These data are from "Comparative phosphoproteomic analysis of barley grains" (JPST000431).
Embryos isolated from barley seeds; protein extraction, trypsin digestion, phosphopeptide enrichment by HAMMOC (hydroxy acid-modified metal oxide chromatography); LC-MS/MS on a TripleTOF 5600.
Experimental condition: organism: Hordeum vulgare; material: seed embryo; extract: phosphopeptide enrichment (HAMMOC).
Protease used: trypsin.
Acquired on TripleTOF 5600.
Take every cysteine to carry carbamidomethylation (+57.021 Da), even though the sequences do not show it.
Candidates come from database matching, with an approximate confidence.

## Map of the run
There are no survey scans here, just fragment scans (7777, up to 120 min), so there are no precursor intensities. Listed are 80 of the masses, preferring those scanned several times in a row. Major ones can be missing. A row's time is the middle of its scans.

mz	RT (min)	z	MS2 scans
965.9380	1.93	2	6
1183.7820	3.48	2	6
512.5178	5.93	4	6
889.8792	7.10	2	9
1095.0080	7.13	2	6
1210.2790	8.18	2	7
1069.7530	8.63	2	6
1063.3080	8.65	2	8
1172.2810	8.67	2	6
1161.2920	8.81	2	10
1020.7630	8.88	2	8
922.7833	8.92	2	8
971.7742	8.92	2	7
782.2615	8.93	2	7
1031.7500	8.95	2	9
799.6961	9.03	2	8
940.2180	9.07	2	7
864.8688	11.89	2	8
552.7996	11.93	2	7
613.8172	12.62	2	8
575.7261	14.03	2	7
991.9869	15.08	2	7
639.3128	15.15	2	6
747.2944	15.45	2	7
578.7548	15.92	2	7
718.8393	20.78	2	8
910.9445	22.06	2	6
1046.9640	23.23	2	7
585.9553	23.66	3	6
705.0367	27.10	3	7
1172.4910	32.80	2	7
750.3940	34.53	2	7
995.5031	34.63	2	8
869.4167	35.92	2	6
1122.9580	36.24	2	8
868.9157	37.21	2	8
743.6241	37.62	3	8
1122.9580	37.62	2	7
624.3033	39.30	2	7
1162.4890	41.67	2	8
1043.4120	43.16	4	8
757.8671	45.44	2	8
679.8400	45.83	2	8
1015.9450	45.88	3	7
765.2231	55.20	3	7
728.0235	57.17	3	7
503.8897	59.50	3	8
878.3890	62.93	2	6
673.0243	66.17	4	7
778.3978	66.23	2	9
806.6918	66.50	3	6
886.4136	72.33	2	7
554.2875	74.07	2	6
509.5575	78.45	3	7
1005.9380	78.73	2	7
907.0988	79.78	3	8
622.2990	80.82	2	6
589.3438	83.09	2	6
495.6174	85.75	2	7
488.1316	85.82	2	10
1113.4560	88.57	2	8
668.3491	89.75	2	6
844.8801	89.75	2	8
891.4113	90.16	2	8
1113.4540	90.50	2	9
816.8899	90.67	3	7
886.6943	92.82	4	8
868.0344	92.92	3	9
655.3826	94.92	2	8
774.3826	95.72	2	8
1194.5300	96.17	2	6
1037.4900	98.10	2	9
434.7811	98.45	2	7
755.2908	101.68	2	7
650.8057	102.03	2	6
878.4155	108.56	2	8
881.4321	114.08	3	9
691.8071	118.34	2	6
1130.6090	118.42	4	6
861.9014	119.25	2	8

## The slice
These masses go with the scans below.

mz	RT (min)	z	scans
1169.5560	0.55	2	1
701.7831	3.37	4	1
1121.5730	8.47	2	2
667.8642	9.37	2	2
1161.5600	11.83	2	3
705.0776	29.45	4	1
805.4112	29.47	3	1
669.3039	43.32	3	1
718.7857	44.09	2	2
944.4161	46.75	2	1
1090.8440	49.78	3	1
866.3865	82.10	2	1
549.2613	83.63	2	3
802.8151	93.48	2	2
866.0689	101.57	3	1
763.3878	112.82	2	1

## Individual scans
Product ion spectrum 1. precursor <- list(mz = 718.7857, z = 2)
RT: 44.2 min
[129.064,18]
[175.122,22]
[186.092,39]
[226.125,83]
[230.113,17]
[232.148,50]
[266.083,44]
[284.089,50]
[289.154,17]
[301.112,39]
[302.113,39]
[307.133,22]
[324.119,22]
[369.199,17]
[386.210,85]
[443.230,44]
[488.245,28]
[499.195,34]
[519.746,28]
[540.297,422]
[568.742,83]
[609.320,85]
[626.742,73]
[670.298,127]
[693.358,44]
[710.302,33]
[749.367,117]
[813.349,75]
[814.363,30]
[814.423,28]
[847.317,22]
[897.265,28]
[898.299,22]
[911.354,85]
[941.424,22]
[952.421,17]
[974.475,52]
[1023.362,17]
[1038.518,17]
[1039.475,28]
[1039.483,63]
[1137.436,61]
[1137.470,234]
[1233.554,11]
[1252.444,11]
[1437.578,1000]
First choice: GQDPQGM(ox)S(ph)PGPGGR
Chance of being right: 99%
Other possibilities: none
Peak identities: y(1) (175.122), b(3)-NH3 (284.089), b(3) (301.112), y(4) (386.210), y(5) (443.230), y(11)-H3PO4++ (519.746), y(6) (540.297), y(11)++ (568.742), y(7)-H3PO4 (609.320), b(8) (897.265), y(9) (911.354), y(10)-H3PO4 (941.424)

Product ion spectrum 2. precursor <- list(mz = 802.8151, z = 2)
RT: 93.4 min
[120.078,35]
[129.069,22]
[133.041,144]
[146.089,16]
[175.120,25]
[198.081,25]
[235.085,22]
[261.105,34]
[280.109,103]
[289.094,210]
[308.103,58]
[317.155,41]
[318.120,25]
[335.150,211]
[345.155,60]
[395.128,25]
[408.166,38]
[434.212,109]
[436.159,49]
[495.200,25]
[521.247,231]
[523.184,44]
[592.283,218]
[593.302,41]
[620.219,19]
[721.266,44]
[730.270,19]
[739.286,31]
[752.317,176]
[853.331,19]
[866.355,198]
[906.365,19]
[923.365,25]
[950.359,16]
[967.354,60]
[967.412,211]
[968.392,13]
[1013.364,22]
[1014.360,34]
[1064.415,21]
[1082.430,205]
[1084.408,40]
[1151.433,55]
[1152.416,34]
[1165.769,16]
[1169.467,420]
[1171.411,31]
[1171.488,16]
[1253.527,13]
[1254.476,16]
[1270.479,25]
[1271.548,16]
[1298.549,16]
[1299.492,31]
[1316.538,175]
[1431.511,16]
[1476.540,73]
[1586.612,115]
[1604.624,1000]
First choice: GACFSDTNCASVCR
Chance of being right: 99%
Other possibilities: none
Peak identities: imm(F) (120.078), imm(C(cam)) (133.041), y(1) (175.120), a(3) (261.105), int. CF-CO (280.109), b(3) (289.094), int. CF (308.103), y(2)-NH3 (318.120), y(2) (335.150), a(4) (408.166), y(3) (434.212), b(4) (436.159), y(4) (521.247), y(5) (592.283), b(6)-H2O (620.219), b(7)-H2O (721.266), y(12)-NH3++ (730.270), b(7) (739.286), y(6) (752.317), b(8) (853.331), y(7) (866.355), y(8) (967.412), b(9) (1013.364), y(9)-H2O (1064.415), y(9) (1082.430), y(10) (1169.467), b(11) (1171.411), b(12) (1270.479), y(11)-H2O (1298.549), y(11)-NH3 (1299.492), y(11) (1316.538), y(12) (1476.540), parent (1604.624)

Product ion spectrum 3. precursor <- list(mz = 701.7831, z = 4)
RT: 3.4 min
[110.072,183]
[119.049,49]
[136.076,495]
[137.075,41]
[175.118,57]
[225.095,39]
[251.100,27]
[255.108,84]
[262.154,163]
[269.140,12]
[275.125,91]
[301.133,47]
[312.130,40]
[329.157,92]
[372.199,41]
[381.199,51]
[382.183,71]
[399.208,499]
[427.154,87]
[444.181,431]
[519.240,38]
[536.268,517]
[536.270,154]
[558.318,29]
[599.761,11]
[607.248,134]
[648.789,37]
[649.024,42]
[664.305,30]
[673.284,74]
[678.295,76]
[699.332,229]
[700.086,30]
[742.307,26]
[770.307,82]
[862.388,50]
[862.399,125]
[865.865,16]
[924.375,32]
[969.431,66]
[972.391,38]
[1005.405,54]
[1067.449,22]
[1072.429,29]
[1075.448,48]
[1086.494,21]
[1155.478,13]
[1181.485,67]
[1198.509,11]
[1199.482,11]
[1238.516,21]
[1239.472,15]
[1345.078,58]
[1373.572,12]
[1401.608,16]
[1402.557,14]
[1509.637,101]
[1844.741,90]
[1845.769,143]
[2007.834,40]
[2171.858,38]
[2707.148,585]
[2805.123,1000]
First choice: DRGDYYGGS(ph)LDRGDYGDYYHHSR
Chance of being right: 85%
Other possibilities: DRGDYYGGSLDRGDY(ph)GDYYHHSR, 15%
Peak identities, assuming the first: imm(H) (110.072), imm(Y) (136.076), y(1) (175.118), b(2)-NH3 (255.108), y(2) (262.154), int. HH (275.125), b(3)-NH3 (312.130), b(3) (329.157), y(3)-H2O (381.199), y(3)-NH3 (382.183), y(3) (399.208), b(4)-NH3 (427.154), b(4) (444.181), y(4)-NH3 (519.240), y(4) (536.268), b(5) (607.248), y(5) (699.332), b(6) (770.307), y(6) (862.399), b(11)-H3PO4 (1181.485), parent++ (1402.557), b(14)-H3PO4 (1509.637), b(17)-H3PO4 (1844.741), b(18)-H3PO4 (2007.834)

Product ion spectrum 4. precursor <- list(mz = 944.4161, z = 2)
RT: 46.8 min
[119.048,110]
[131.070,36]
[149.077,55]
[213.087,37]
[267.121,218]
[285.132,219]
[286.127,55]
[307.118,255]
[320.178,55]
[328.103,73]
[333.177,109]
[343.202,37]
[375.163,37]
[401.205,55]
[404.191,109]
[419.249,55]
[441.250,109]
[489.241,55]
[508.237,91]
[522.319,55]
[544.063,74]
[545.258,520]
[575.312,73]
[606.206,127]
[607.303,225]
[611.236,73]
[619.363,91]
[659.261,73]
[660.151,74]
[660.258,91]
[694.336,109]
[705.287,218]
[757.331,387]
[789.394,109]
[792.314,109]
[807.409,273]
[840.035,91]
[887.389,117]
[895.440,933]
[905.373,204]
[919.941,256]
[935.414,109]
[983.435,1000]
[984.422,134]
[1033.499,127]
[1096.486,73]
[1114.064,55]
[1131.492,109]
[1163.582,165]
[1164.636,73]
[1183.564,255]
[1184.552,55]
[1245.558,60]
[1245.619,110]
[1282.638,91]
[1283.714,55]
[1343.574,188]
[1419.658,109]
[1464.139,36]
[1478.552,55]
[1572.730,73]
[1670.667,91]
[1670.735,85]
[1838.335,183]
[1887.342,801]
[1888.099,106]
First choice: MGS(ph)LHVSIPEPDPDDAK
Chance of being right: 99%
Other possibilities: none
Peak identities: int. PD (213.087), y(3) (333.177), b(5)-H3PO4 (508.237), y(5) (545.258), b(5) (606.206), b(6)-H3PO4 (607.303), int. PDPDDA (611.236), b(7)-H3PO4 (694.336), b(6) (705.287), y(7) (757.331), b(7) (792.314), b(8)-H3PO4 (807.409), b(8)-H2O (887.389), parent-H3PO4++ (895.440), parent-H2O++ (935.414), y(9) (983.435), b(9)-H2O (984.422), b(10)-H3PO4 (1033.499), b(10) (1131.492), y(11) (1183.564), y(12) (1282.638), b(12) (1343.574), y(13) (1419.658), b(15)-H3PO4 (1572.730), b(15) (1670.667)

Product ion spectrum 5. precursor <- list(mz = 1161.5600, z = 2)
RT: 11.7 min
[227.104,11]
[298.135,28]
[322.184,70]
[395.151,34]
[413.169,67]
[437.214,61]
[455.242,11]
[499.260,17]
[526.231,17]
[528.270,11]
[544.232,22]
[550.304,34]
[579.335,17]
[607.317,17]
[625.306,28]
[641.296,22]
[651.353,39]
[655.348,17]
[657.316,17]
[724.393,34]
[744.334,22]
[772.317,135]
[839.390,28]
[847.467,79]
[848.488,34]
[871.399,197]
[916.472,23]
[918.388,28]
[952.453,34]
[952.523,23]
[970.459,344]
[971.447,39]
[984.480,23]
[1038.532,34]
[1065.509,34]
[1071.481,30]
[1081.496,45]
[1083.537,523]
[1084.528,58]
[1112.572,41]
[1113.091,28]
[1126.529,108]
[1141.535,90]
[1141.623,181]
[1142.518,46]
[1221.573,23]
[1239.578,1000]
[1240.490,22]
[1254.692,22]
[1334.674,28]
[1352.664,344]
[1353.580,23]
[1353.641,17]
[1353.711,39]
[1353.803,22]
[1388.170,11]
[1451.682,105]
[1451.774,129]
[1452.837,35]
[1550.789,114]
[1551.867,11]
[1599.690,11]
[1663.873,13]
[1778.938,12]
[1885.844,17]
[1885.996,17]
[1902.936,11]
First choice: DMPEADIVVLPAGS(ph)PVTLDFR
Chance of being right: 99%
Other possibilities: none
Peak identities: int. PE (227.104), y(2) (322.184), int. PEAD (413.169), y(3) (437.214), y(4) (550.304), y(5) (651.353), b(7) (772.317), y(7) (847.467), b(8) (871.399), y(8)-H3PO4 (916.472), b(9)-H2O (952.453), b(9) (970.459), y(19)++ (1038.532), b(10)-H2O (1065.509), y(9) (1071.481), b(10) (1083.537), parent-H3PO4++ (1112.572), y(11)-H3PO4 (1141.623), y(10) (1142.518), y(11)-H2O (1221.573), y(11) (1239.578), y(12)-H3PO4 (1254.692), y(12)-H2O (1334.674), y(12) (1352.664), y(14)-H3PO4 (1452.837), y(14) (1550.789), y(15) (1663.873), y(16) (1778.938), b(19)-H3PO4 (1902.936)

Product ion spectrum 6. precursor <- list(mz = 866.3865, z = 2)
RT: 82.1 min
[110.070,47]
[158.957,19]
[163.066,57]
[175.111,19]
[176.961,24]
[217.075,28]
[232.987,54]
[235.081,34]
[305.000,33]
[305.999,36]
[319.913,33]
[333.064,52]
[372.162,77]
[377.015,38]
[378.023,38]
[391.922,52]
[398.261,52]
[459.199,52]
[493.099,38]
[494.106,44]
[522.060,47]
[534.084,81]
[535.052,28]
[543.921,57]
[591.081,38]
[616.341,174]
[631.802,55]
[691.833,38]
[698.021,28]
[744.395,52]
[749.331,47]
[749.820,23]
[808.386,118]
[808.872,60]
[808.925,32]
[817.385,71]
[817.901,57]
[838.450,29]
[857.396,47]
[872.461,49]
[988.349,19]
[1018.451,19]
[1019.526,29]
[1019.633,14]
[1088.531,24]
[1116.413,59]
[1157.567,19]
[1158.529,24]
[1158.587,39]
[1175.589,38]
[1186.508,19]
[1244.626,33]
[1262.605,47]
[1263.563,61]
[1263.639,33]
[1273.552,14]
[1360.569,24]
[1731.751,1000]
First choice: YAHSSS(ph)FQQPATATR
Chance of being right: 60%
Other possibilities: YAHSS(ph)SFQQPATATR, 30%
Peak identities, assuming the first: imm(H) (110.070), b(3) (372.162), b(4) (459.199), y(6) (616.341), y(12)-H3PO4++ (631.802), y(7) (744.395), y(13)++ (749.331), parent-H3PO4++ (817.385), y(8) (872.461), b(8) (988.349), b(9)-H3PO4 (1018.451), y(9) (1019.526), y(10)-H3PO4 (1088.531), b(9) (1116.413), y(11)-H3PO4 (1175.589), y(10) (1186.508), y(12)-H3PO4 (1262.605), y(11) (1273.552), y(12) (1360.569), parent (1731.751)

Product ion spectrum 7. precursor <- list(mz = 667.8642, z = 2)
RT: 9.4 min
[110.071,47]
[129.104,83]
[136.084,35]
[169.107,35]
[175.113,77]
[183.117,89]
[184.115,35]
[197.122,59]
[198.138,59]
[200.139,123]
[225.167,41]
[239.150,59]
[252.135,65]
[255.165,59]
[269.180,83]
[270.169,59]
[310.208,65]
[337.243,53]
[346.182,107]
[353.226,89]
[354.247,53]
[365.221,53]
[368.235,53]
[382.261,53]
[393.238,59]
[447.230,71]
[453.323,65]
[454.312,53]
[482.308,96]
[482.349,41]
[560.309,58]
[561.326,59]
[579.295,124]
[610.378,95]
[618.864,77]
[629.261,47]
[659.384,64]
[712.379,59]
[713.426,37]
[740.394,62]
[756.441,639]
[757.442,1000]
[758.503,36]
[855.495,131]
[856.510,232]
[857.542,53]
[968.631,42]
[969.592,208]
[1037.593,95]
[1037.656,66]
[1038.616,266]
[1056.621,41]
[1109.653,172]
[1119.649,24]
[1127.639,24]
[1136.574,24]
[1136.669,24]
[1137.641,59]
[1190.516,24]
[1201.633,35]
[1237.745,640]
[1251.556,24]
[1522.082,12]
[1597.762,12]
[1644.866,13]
First choice: KAS(ph)IVPVLTGNR
Chance of being right: 99%
Other possibilities: none
Peak identities: b(2) (200.139), y(3) (346.182), y(4) (447.230), y(5) (560.309), b(5) (579.295), parent-H3PO4++ (618.864), y(6) (659.384), y(7) (756.441), y(8) (855.495), y(10)-H3PO4 (1037.593)

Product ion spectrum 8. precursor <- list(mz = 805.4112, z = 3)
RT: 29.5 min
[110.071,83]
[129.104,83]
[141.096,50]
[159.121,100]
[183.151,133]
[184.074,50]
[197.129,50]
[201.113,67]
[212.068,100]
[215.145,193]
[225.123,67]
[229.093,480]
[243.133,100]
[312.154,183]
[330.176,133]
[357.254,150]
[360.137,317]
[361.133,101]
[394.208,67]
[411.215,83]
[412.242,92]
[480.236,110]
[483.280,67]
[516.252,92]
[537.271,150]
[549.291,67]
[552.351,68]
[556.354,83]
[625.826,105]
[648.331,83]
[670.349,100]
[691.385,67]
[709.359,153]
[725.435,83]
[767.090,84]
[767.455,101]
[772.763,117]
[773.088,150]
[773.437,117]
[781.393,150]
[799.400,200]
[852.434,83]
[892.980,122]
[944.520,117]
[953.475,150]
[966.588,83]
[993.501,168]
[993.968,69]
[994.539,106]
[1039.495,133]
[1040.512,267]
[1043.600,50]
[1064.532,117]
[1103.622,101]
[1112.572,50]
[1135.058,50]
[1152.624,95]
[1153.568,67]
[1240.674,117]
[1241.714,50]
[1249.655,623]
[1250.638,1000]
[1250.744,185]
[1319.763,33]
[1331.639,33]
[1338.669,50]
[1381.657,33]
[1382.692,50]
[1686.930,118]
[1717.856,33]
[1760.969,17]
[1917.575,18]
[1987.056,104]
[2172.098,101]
First choice: ELSVSNPVLHHHAGIIEGS(ph)PLK
Chance of being right: 90%
Other possibilities: none
Peak identities: imm(H) (110.071), y(1)-H2O (129.104), b(2)-H2O (225.123), b(2) (243.133), b(3)-H2O (312.154), y(3) (357.254), b(7)-H2O (709.359), parent-H3PO4+++ (772.763), parent-H2O+++ (799.400), y(16)++ (892.980), y(18)-H3PO4++ (944.520), y(9) (993.501), y(10) (1064.532), y(11)-H3PO4 (1103.622), y(12)-H3PO4 (1240.674), y(12) (1338.669), b(16)-H2O (1686.930), y(19)-H3PO4 (1987.056), y(20) (2172.098)

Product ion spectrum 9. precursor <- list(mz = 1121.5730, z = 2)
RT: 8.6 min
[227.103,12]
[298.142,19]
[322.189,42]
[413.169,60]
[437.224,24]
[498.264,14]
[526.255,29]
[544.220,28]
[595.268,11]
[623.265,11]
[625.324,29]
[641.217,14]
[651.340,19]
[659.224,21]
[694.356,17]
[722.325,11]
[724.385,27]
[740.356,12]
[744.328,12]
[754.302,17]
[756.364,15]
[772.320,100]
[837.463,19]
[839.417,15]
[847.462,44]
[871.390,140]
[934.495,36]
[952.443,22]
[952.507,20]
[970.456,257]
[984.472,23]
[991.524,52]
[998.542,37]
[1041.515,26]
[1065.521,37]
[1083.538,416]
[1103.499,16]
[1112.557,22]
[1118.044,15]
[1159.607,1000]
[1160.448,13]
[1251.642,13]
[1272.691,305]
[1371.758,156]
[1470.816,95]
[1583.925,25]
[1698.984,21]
Against scan 5, this peptide measures about 79.97 Da lighter. Recurring here: scan 5's b(7), b(8), b(9), b(10), y(2), y(5) and y(7). Moved by the same mass: scan 5's y(9) to 991.524, y(11) to 1159.607, y(12) to 1272.691, y(14) to 1470.816, y(15) to 1583.925.
First choice: DMPEADIVVLPAGSPVTLDFR
Chance of being right: 99%
Other possibilities: none
Peak identities: int. PE (227.103), int. PEA (298.142), y(2) (322.189), int. PEAD (413.169), b(6)-H2O (641.217), y(5) (651.340), b(6) (659.224), a(7) (744.328), b(7)-H2O (754.302), b(7) (772.320), y(7) (847.462), b(8) (871.390), y(8) (934.495), b(9)-H2O (952.443), b(9) (970.456), y(9) (991.524), y(19)++ (998.542), b(10)-H2O (1065.521), b(10) (1083.538), parent-H2O++ (1112.557), y(11) (1159.607), b(12) (1251.642), y(12) (1272.691), y(13) (1371.758), y(14) (1470.816), y(15) (1583.925)

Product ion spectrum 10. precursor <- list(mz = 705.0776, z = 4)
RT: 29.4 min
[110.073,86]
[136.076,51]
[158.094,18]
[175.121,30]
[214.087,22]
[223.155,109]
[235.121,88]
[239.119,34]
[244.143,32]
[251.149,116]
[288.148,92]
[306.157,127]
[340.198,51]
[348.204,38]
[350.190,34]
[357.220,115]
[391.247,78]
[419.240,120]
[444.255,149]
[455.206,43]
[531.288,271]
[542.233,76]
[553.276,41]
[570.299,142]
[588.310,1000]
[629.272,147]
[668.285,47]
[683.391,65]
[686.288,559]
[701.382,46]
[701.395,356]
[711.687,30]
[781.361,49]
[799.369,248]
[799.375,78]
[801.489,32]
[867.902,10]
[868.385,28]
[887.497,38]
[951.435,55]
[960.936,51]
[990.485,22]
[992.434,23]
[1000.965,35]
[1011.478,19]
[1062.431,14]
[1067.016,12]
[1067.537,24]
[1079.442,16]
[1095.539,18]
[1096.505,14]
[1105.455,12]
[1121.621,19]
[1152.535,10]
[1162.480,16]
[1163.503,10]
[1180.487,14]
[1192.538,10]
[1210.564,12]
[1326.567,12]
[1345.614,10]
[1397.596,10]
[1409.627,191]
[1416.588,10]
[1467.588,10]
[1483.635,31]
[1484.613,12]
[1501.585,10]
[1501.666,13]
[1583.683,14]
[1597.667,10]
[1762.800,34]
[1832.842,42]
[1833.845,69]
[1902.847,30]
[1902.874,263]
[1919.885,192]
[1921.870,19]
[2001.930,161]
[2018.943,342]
First choice: APHLPGNQNNESTHTYASVIGSSLS(ph)R
Chance of being right: 90%
Other possibilities: none
Peak identities: imm(H) (110.073), imm(Y) (136.076), y(1)-NH3 (158.094), y(1) (175.121), int. PH (235.121), y(2)-H3PO4 (244.143), b(3)-H2O (288.148), b(3) (306.157), int. PHL (348.204), y(3)-H3PO4 (357.220), a(4) (391.247), b(4) (419.240), y(4)-H3PO4 (444.255), y(3) (455.206), y(5)-H3PO4 (531.288), y(4) (542.233), y(6)-H3PO4 (588.310), y(5) (629.272), y(6)-H2O (668.285), y(6) (686.288), y(7)-H3PO4 (701.395), y(7)-H2O (781.361), y(7) (799.369), y(9)-H3PO4 (887.497), b(18)-H2O++ (951.435), b(19)-H2O++ (1000.965), y(11)-H3PO4 (1121.621), b(17) (1832.842), b(17) isotope (1833.845), b(18)-NH3 (1902.847), b(18) (1919.885), b(19)-NH3 (2001.930), b(19) (2018.943)

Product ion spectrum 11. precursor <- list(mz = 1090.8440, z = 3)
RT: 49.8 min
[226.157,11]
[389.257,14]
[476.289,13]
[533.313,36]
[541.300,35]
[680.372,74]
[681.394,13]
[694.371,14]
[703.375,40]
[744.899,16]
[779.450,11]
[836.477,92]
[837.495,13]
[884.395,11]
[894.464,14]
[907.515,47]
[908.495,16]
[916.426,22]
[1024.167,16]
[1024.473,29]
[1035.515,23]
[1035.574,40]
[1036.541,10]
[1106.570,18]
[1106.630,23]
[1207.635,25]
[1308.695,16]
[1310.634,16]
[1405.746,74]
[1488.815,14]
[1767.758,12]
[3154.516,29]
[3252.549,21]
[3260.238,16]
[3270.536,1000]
First choice: LSPKDPQQDETAEGSTT(ph)PTTAQAGVFGSLTR
Chance of being right: 80%
Other possibilities: LSPKDPQQDETAEGS(ph)TTPTTAQAGVFGSLTR, 15%
Peak identities, assuming the first: y(3) (389.257), y(4) (476.289), y(5) (533.313), b(5) (541.300), y(6) (680.372), y(14)-H2O++ (694.371), y(14)++ (703.375), y(15)-H3PO4++ (744.899), y(7) (779.450), y(8) (836.477), b(17)-H3PO4++ (884.395), b(8) (894.464), y(9) (907.515), y(18)++ (916.426), y(10) (1035.574), y(12) (1207.635), y(13) (1308.695), b(12) (1310.634), y(14) (1405.746), y(15)-H3PO4 (1488.815), parent (3270.536)

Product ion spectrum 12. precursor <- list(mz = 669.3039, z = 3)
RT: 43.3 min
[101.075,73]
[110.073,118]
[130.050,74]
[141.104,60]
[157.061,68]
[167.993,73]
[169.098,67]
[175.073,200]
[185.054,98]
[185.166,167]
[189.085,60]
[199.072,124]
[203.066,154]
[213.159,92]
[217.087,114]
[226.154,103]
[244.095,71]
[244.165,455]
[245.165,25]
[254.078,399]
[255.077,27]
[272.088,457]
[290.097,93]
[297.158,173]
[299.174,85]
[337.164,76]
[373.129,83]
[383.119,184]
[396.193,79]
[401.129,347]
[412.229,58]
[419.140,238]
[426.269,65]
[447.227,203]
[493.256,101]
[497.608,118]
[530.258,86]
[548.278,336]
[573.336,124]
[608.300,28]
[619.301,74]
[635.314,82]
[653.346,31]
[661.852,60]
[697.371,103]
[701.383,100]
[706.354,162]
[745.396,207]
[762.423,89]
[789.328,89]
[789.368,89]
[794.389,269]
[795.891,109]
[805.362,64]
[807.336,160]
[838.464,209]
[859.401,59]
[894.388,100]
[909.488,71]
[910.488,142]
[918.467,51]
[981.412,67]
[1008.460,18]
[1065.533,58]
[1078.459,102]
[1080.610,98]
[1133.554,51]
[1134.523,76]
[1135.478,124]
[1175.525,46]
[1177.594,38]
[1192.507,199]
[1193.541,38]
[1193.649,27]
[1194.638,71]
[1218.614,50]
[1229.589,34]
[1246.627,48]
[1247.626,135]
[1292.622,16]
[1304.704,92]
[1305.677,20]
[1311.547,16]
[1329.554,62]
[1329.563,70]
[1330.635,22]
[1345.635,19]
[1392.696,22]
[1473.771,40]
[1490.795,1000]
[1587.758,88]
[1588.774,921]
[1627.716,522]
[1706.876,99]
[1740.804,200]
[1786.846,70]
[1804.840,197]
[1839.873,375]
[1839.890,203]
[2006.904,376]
First choice: DSSEPAQNGLAHQFS(ph)LPK
Chance of being right: 99%
Other possibilities: none
Peak identities: imm(H) (110.073), a(2) (175.073), b(2)-H2O (185.054), b(2) (203.066), y(2)-H2O (226.154), y(2) (244.165), b(3)-H2O (272.088), b(3) (290.097), int. PAQ (297.158), int. AHQ (337.164), b(4)-H2O (401.129), b(4) (419.140), y(4)-H3PO4 (426.269), y(5)-H3PO4 (573.336), y(14)-H3PO4++ (745.396), y(14)++ (794.389), y(7)-H3PO4 (838.464), y(8)-H3PO4 (909.488), b(10)-H2O (981.412), y(10) (1177.594), y(11)-H3PO4 (1193.649), y(14) (1587.758)

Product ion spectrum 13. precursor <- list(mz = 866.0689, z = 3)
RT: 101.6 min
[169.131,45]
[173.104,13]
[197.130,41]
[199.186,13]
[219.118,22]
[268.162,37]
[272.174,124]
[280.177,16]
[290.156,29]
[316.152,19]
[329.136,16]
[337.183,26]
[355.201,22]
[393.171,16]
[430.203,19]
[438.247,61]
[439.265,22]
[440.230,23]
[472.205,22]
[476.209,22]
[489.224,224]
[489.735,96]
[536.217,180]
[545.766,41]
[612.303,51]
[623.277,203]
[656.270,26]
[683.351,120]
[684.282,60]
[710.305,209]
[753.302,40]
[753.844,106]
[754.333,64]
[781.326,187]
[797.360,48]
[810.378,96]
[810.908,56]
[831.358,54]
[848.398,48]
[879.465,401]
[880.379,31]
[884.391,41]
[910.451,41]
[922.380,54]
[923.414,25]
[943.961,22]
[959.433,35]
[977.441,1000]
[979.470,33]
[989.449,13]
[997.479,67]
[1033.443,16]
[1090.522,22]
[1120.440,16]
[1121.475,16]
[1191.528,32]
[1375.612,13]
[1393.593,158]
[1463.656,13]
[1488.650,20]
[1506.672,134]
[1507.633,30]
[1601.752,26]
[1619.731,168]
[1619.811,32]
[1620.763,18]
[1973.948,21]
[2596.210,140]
First choice: FAAADFSPDPTASDLLPVASSPS(ph)PR
Chance of being right: 98%
Other possibilities: none
Peak identities: int. PV (197.130), int. PVA (268.162), y(2) (272.174), y(4)-H3PO4 (438.247), y(9)-H3PO4++ (440.230), b(5) (476.209), y(9)++ (489.224), y(4) (536.217), y(10)++ (545.766), y(6)-H3PO4 (612.303), b(6) (623.277), y(7)-H3PO4 (683.351), b(7) (710.305), y(7) (781.326), y(9)-H3PO4 (879.465), y(8) (880.379), b(9) (922.380), y(18)++ (943.961), y(9)-H2O (959.433), y(9) (977.441), y(10) (1090.522), b(12) (1191.528), b(14) (1393.593), b(15)-H2O (1488.650), b(15) (1506.672), b(16)-H2O (1601.752), b(16) (1619.731), b(20) (1973.948)

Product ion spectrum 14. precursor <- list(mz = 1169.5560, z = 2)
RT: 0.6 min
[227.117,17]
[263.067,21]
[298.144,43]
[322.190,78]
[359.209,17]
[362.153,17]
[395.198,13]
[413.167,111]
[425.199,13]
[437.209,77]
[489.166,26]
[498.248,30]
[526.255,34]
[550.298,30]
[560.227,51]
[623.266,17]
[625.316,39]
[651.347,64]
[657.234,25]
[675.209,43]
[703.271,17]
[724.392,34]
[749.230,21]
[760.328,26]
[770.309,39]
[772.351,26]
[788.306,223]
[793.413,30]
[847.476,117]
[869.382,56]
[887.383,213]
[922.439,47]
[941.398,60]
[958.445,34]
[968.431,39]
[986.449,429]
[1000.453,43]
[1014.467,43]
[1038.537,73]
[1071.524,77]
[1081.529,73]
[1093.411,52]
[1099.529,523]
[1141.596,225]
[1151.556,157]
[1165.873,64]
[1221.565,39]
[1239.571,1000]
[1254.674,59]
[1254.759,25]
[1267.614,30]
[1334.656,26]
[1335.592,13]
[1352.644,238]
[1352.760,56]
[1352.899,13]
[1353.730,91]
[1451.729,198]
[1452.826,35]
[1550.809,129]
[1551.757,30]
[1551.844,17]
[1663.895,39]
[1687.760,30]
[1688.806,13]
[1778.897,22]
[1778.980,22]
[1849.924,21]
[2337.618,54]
Relative to scan 5, the neutral mass is about 15.99 Da heavier. The peaks in common include that scan's y(4), y(5), y(7), y(11), y(12), y(14), y(15) and y(19)++. Moved by the same mass: scan 5's b(7) to 788.306, b(8) to 887.383, b(9) to 986.449, b(10) to 1099.529.
First choice: DM(ox)PEADIVVLPAGS(ph)PVTLDFR
Chance of being right: 99%
Other possibilities: none
Peak identities: b(2) (263.067), y(2) (322.190), int. PEAD (413.167), y(3) (437.209), b(4) (489.166), y(4) (550.298), int. PEADIV (625.316), y(5) (651.347), b(7)-H2O (770.309), b(7) (788.306), y(7) (847.476), b(8)-H2O (869.382), b(8) (887.383), b(9)-H2O (968.431), b(9) (986.449), y(8) (1014.467), y(19)++ (1038.537), b(10)-H2O (1081.529), b(10) (1099.529), y(11)-H3PO4 (1141.596), y(11)-H2O (1221.565), y(11) (1239.571), y(12)-H3PO4 (1254.674), b(12) (1267.614), y(12)-H2O (1334.656), y(12) (1352.644), y(13)-H3PO4 (1353.730), y(13) (1451.729), y(14)-H3PO4 (1452.826), y(14) (1550.809), y(15) (1663.895), b(16) (1687.760), y(16) (1778.897), y(17) (1849.924)

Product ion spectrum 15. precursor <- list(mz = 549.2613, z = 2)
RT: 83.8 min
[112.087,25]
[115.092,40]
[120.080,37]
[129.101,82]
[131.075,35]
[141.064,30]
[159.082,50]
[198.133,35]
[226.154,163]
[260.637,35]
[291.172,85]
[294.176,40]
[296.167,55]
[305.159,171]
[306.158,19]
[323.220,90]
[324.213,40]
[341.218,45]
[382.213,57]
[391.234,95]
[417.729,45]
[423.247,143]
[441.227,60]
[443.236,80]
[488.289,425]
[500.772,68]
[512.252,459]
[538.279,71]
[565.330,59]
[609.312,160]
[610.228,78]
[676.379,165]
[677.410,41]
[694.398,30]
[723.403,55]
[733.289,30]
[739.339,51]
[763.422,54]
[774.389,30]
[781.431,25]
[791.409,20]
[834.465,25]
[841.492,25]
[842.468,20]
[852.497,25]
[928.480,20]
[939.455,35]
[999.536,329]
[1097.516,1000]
First choice: ASGARS(ph)PPKF
Chance of being right: 98%
Other possibilities: none
Peak identities: imm(R-NH3) (112.087), imm(F) (120.080), b(2)-H2O (141.064), y(2) (294.176), b(7)-H3PO4++ (305.159), y(3) (391.234), b(9)-H3PO4++ (417.729), b(5) (443.236), y(4) (488.289), b(6)-H3PO4 (512.252), b(7)-H3PO4 (609.312), b(6) (610.228), b(9)-H3PO4 (834.465), y(8) (939.455), parent (1097.516)

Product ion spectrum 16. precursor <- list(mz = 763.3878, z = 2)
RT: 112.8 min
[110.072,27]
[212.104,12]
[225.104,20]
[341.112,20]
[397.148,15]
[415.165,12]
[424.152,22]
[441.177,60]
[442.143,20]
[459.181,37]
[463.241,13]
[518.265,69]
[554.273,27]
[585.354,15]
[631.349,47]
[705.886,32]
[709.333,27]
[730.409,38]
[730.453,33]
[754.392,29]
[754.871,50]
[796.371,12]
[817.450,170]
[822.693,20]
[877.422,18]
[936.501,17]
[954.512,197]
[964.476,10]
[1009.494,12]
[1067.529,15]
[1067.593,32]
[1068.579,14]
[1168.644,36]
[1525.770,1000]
First choice: DNQTIHSVLGTANR
Chance of being right: 99%
Other possibilities: none
Peak identities: imm(H) (110.072), b(3)-NH3 (341.112), b(4)-H2O (441.177), b(4) (459.181), y(5) (518.265), y(6) (631.349), y(13)++ (705.886), b(6) (709.333), y(7) (730.409), parent-H2O++ (754.392), parent-NH3++ (754.871), b(7) (796.371), y(8) (817.450), b(8)-H2O (877.422), y(9)-H2O (936.501), y(9) (954.512), y(10) (1067.593), y(11) (1168.644), parent (1525.770)

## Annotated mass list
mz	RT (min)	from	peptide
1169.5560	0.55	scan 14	DM(ox)PEADIVVLPAGS(ph)PVTLDFR
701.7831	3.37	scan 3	DRGDYYGGS(ph)LDRGDYGDYYHHSR (site uncertain)
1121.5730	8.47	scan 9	DMPEADIVVLPAGSPVTLDFR
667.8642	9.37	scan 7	KAS(ph)IVPVLTGNR
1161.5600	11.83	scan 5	DMPEADIVVLPAGS(ph)PVTLDFR
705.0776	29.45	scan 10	APHLPGNQNNESTHTYASVIGSSLS(ph)R
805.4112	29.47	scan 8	ELSVSNPVLHHHAGIIEGS(ph)PLK
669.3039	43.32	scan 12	DSSEPAQNGLAHQFS(ph)LPK
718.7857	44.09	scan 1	GQDPQGM(ox)S(ph)PGPGGR
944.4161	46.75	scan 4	MGS(ph)LHVSIPEPDPDDAK
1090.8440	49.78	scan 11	LSPKDPQQDETAEGSTT(ph)PTTAQAGVFGSLTR (site uncertain)
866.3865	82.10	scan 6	YAHSSS(ph)FQQPATATR (site uncertain)
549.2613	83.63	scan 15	ASGARS(ph)PPKF
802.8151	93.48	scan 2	GACFSDTNCASVCR
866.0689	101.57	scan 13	FAAADFSPDPTASDLLPVASSPS(ph)PR
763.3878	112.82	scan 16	DNQTIHSVLGTANR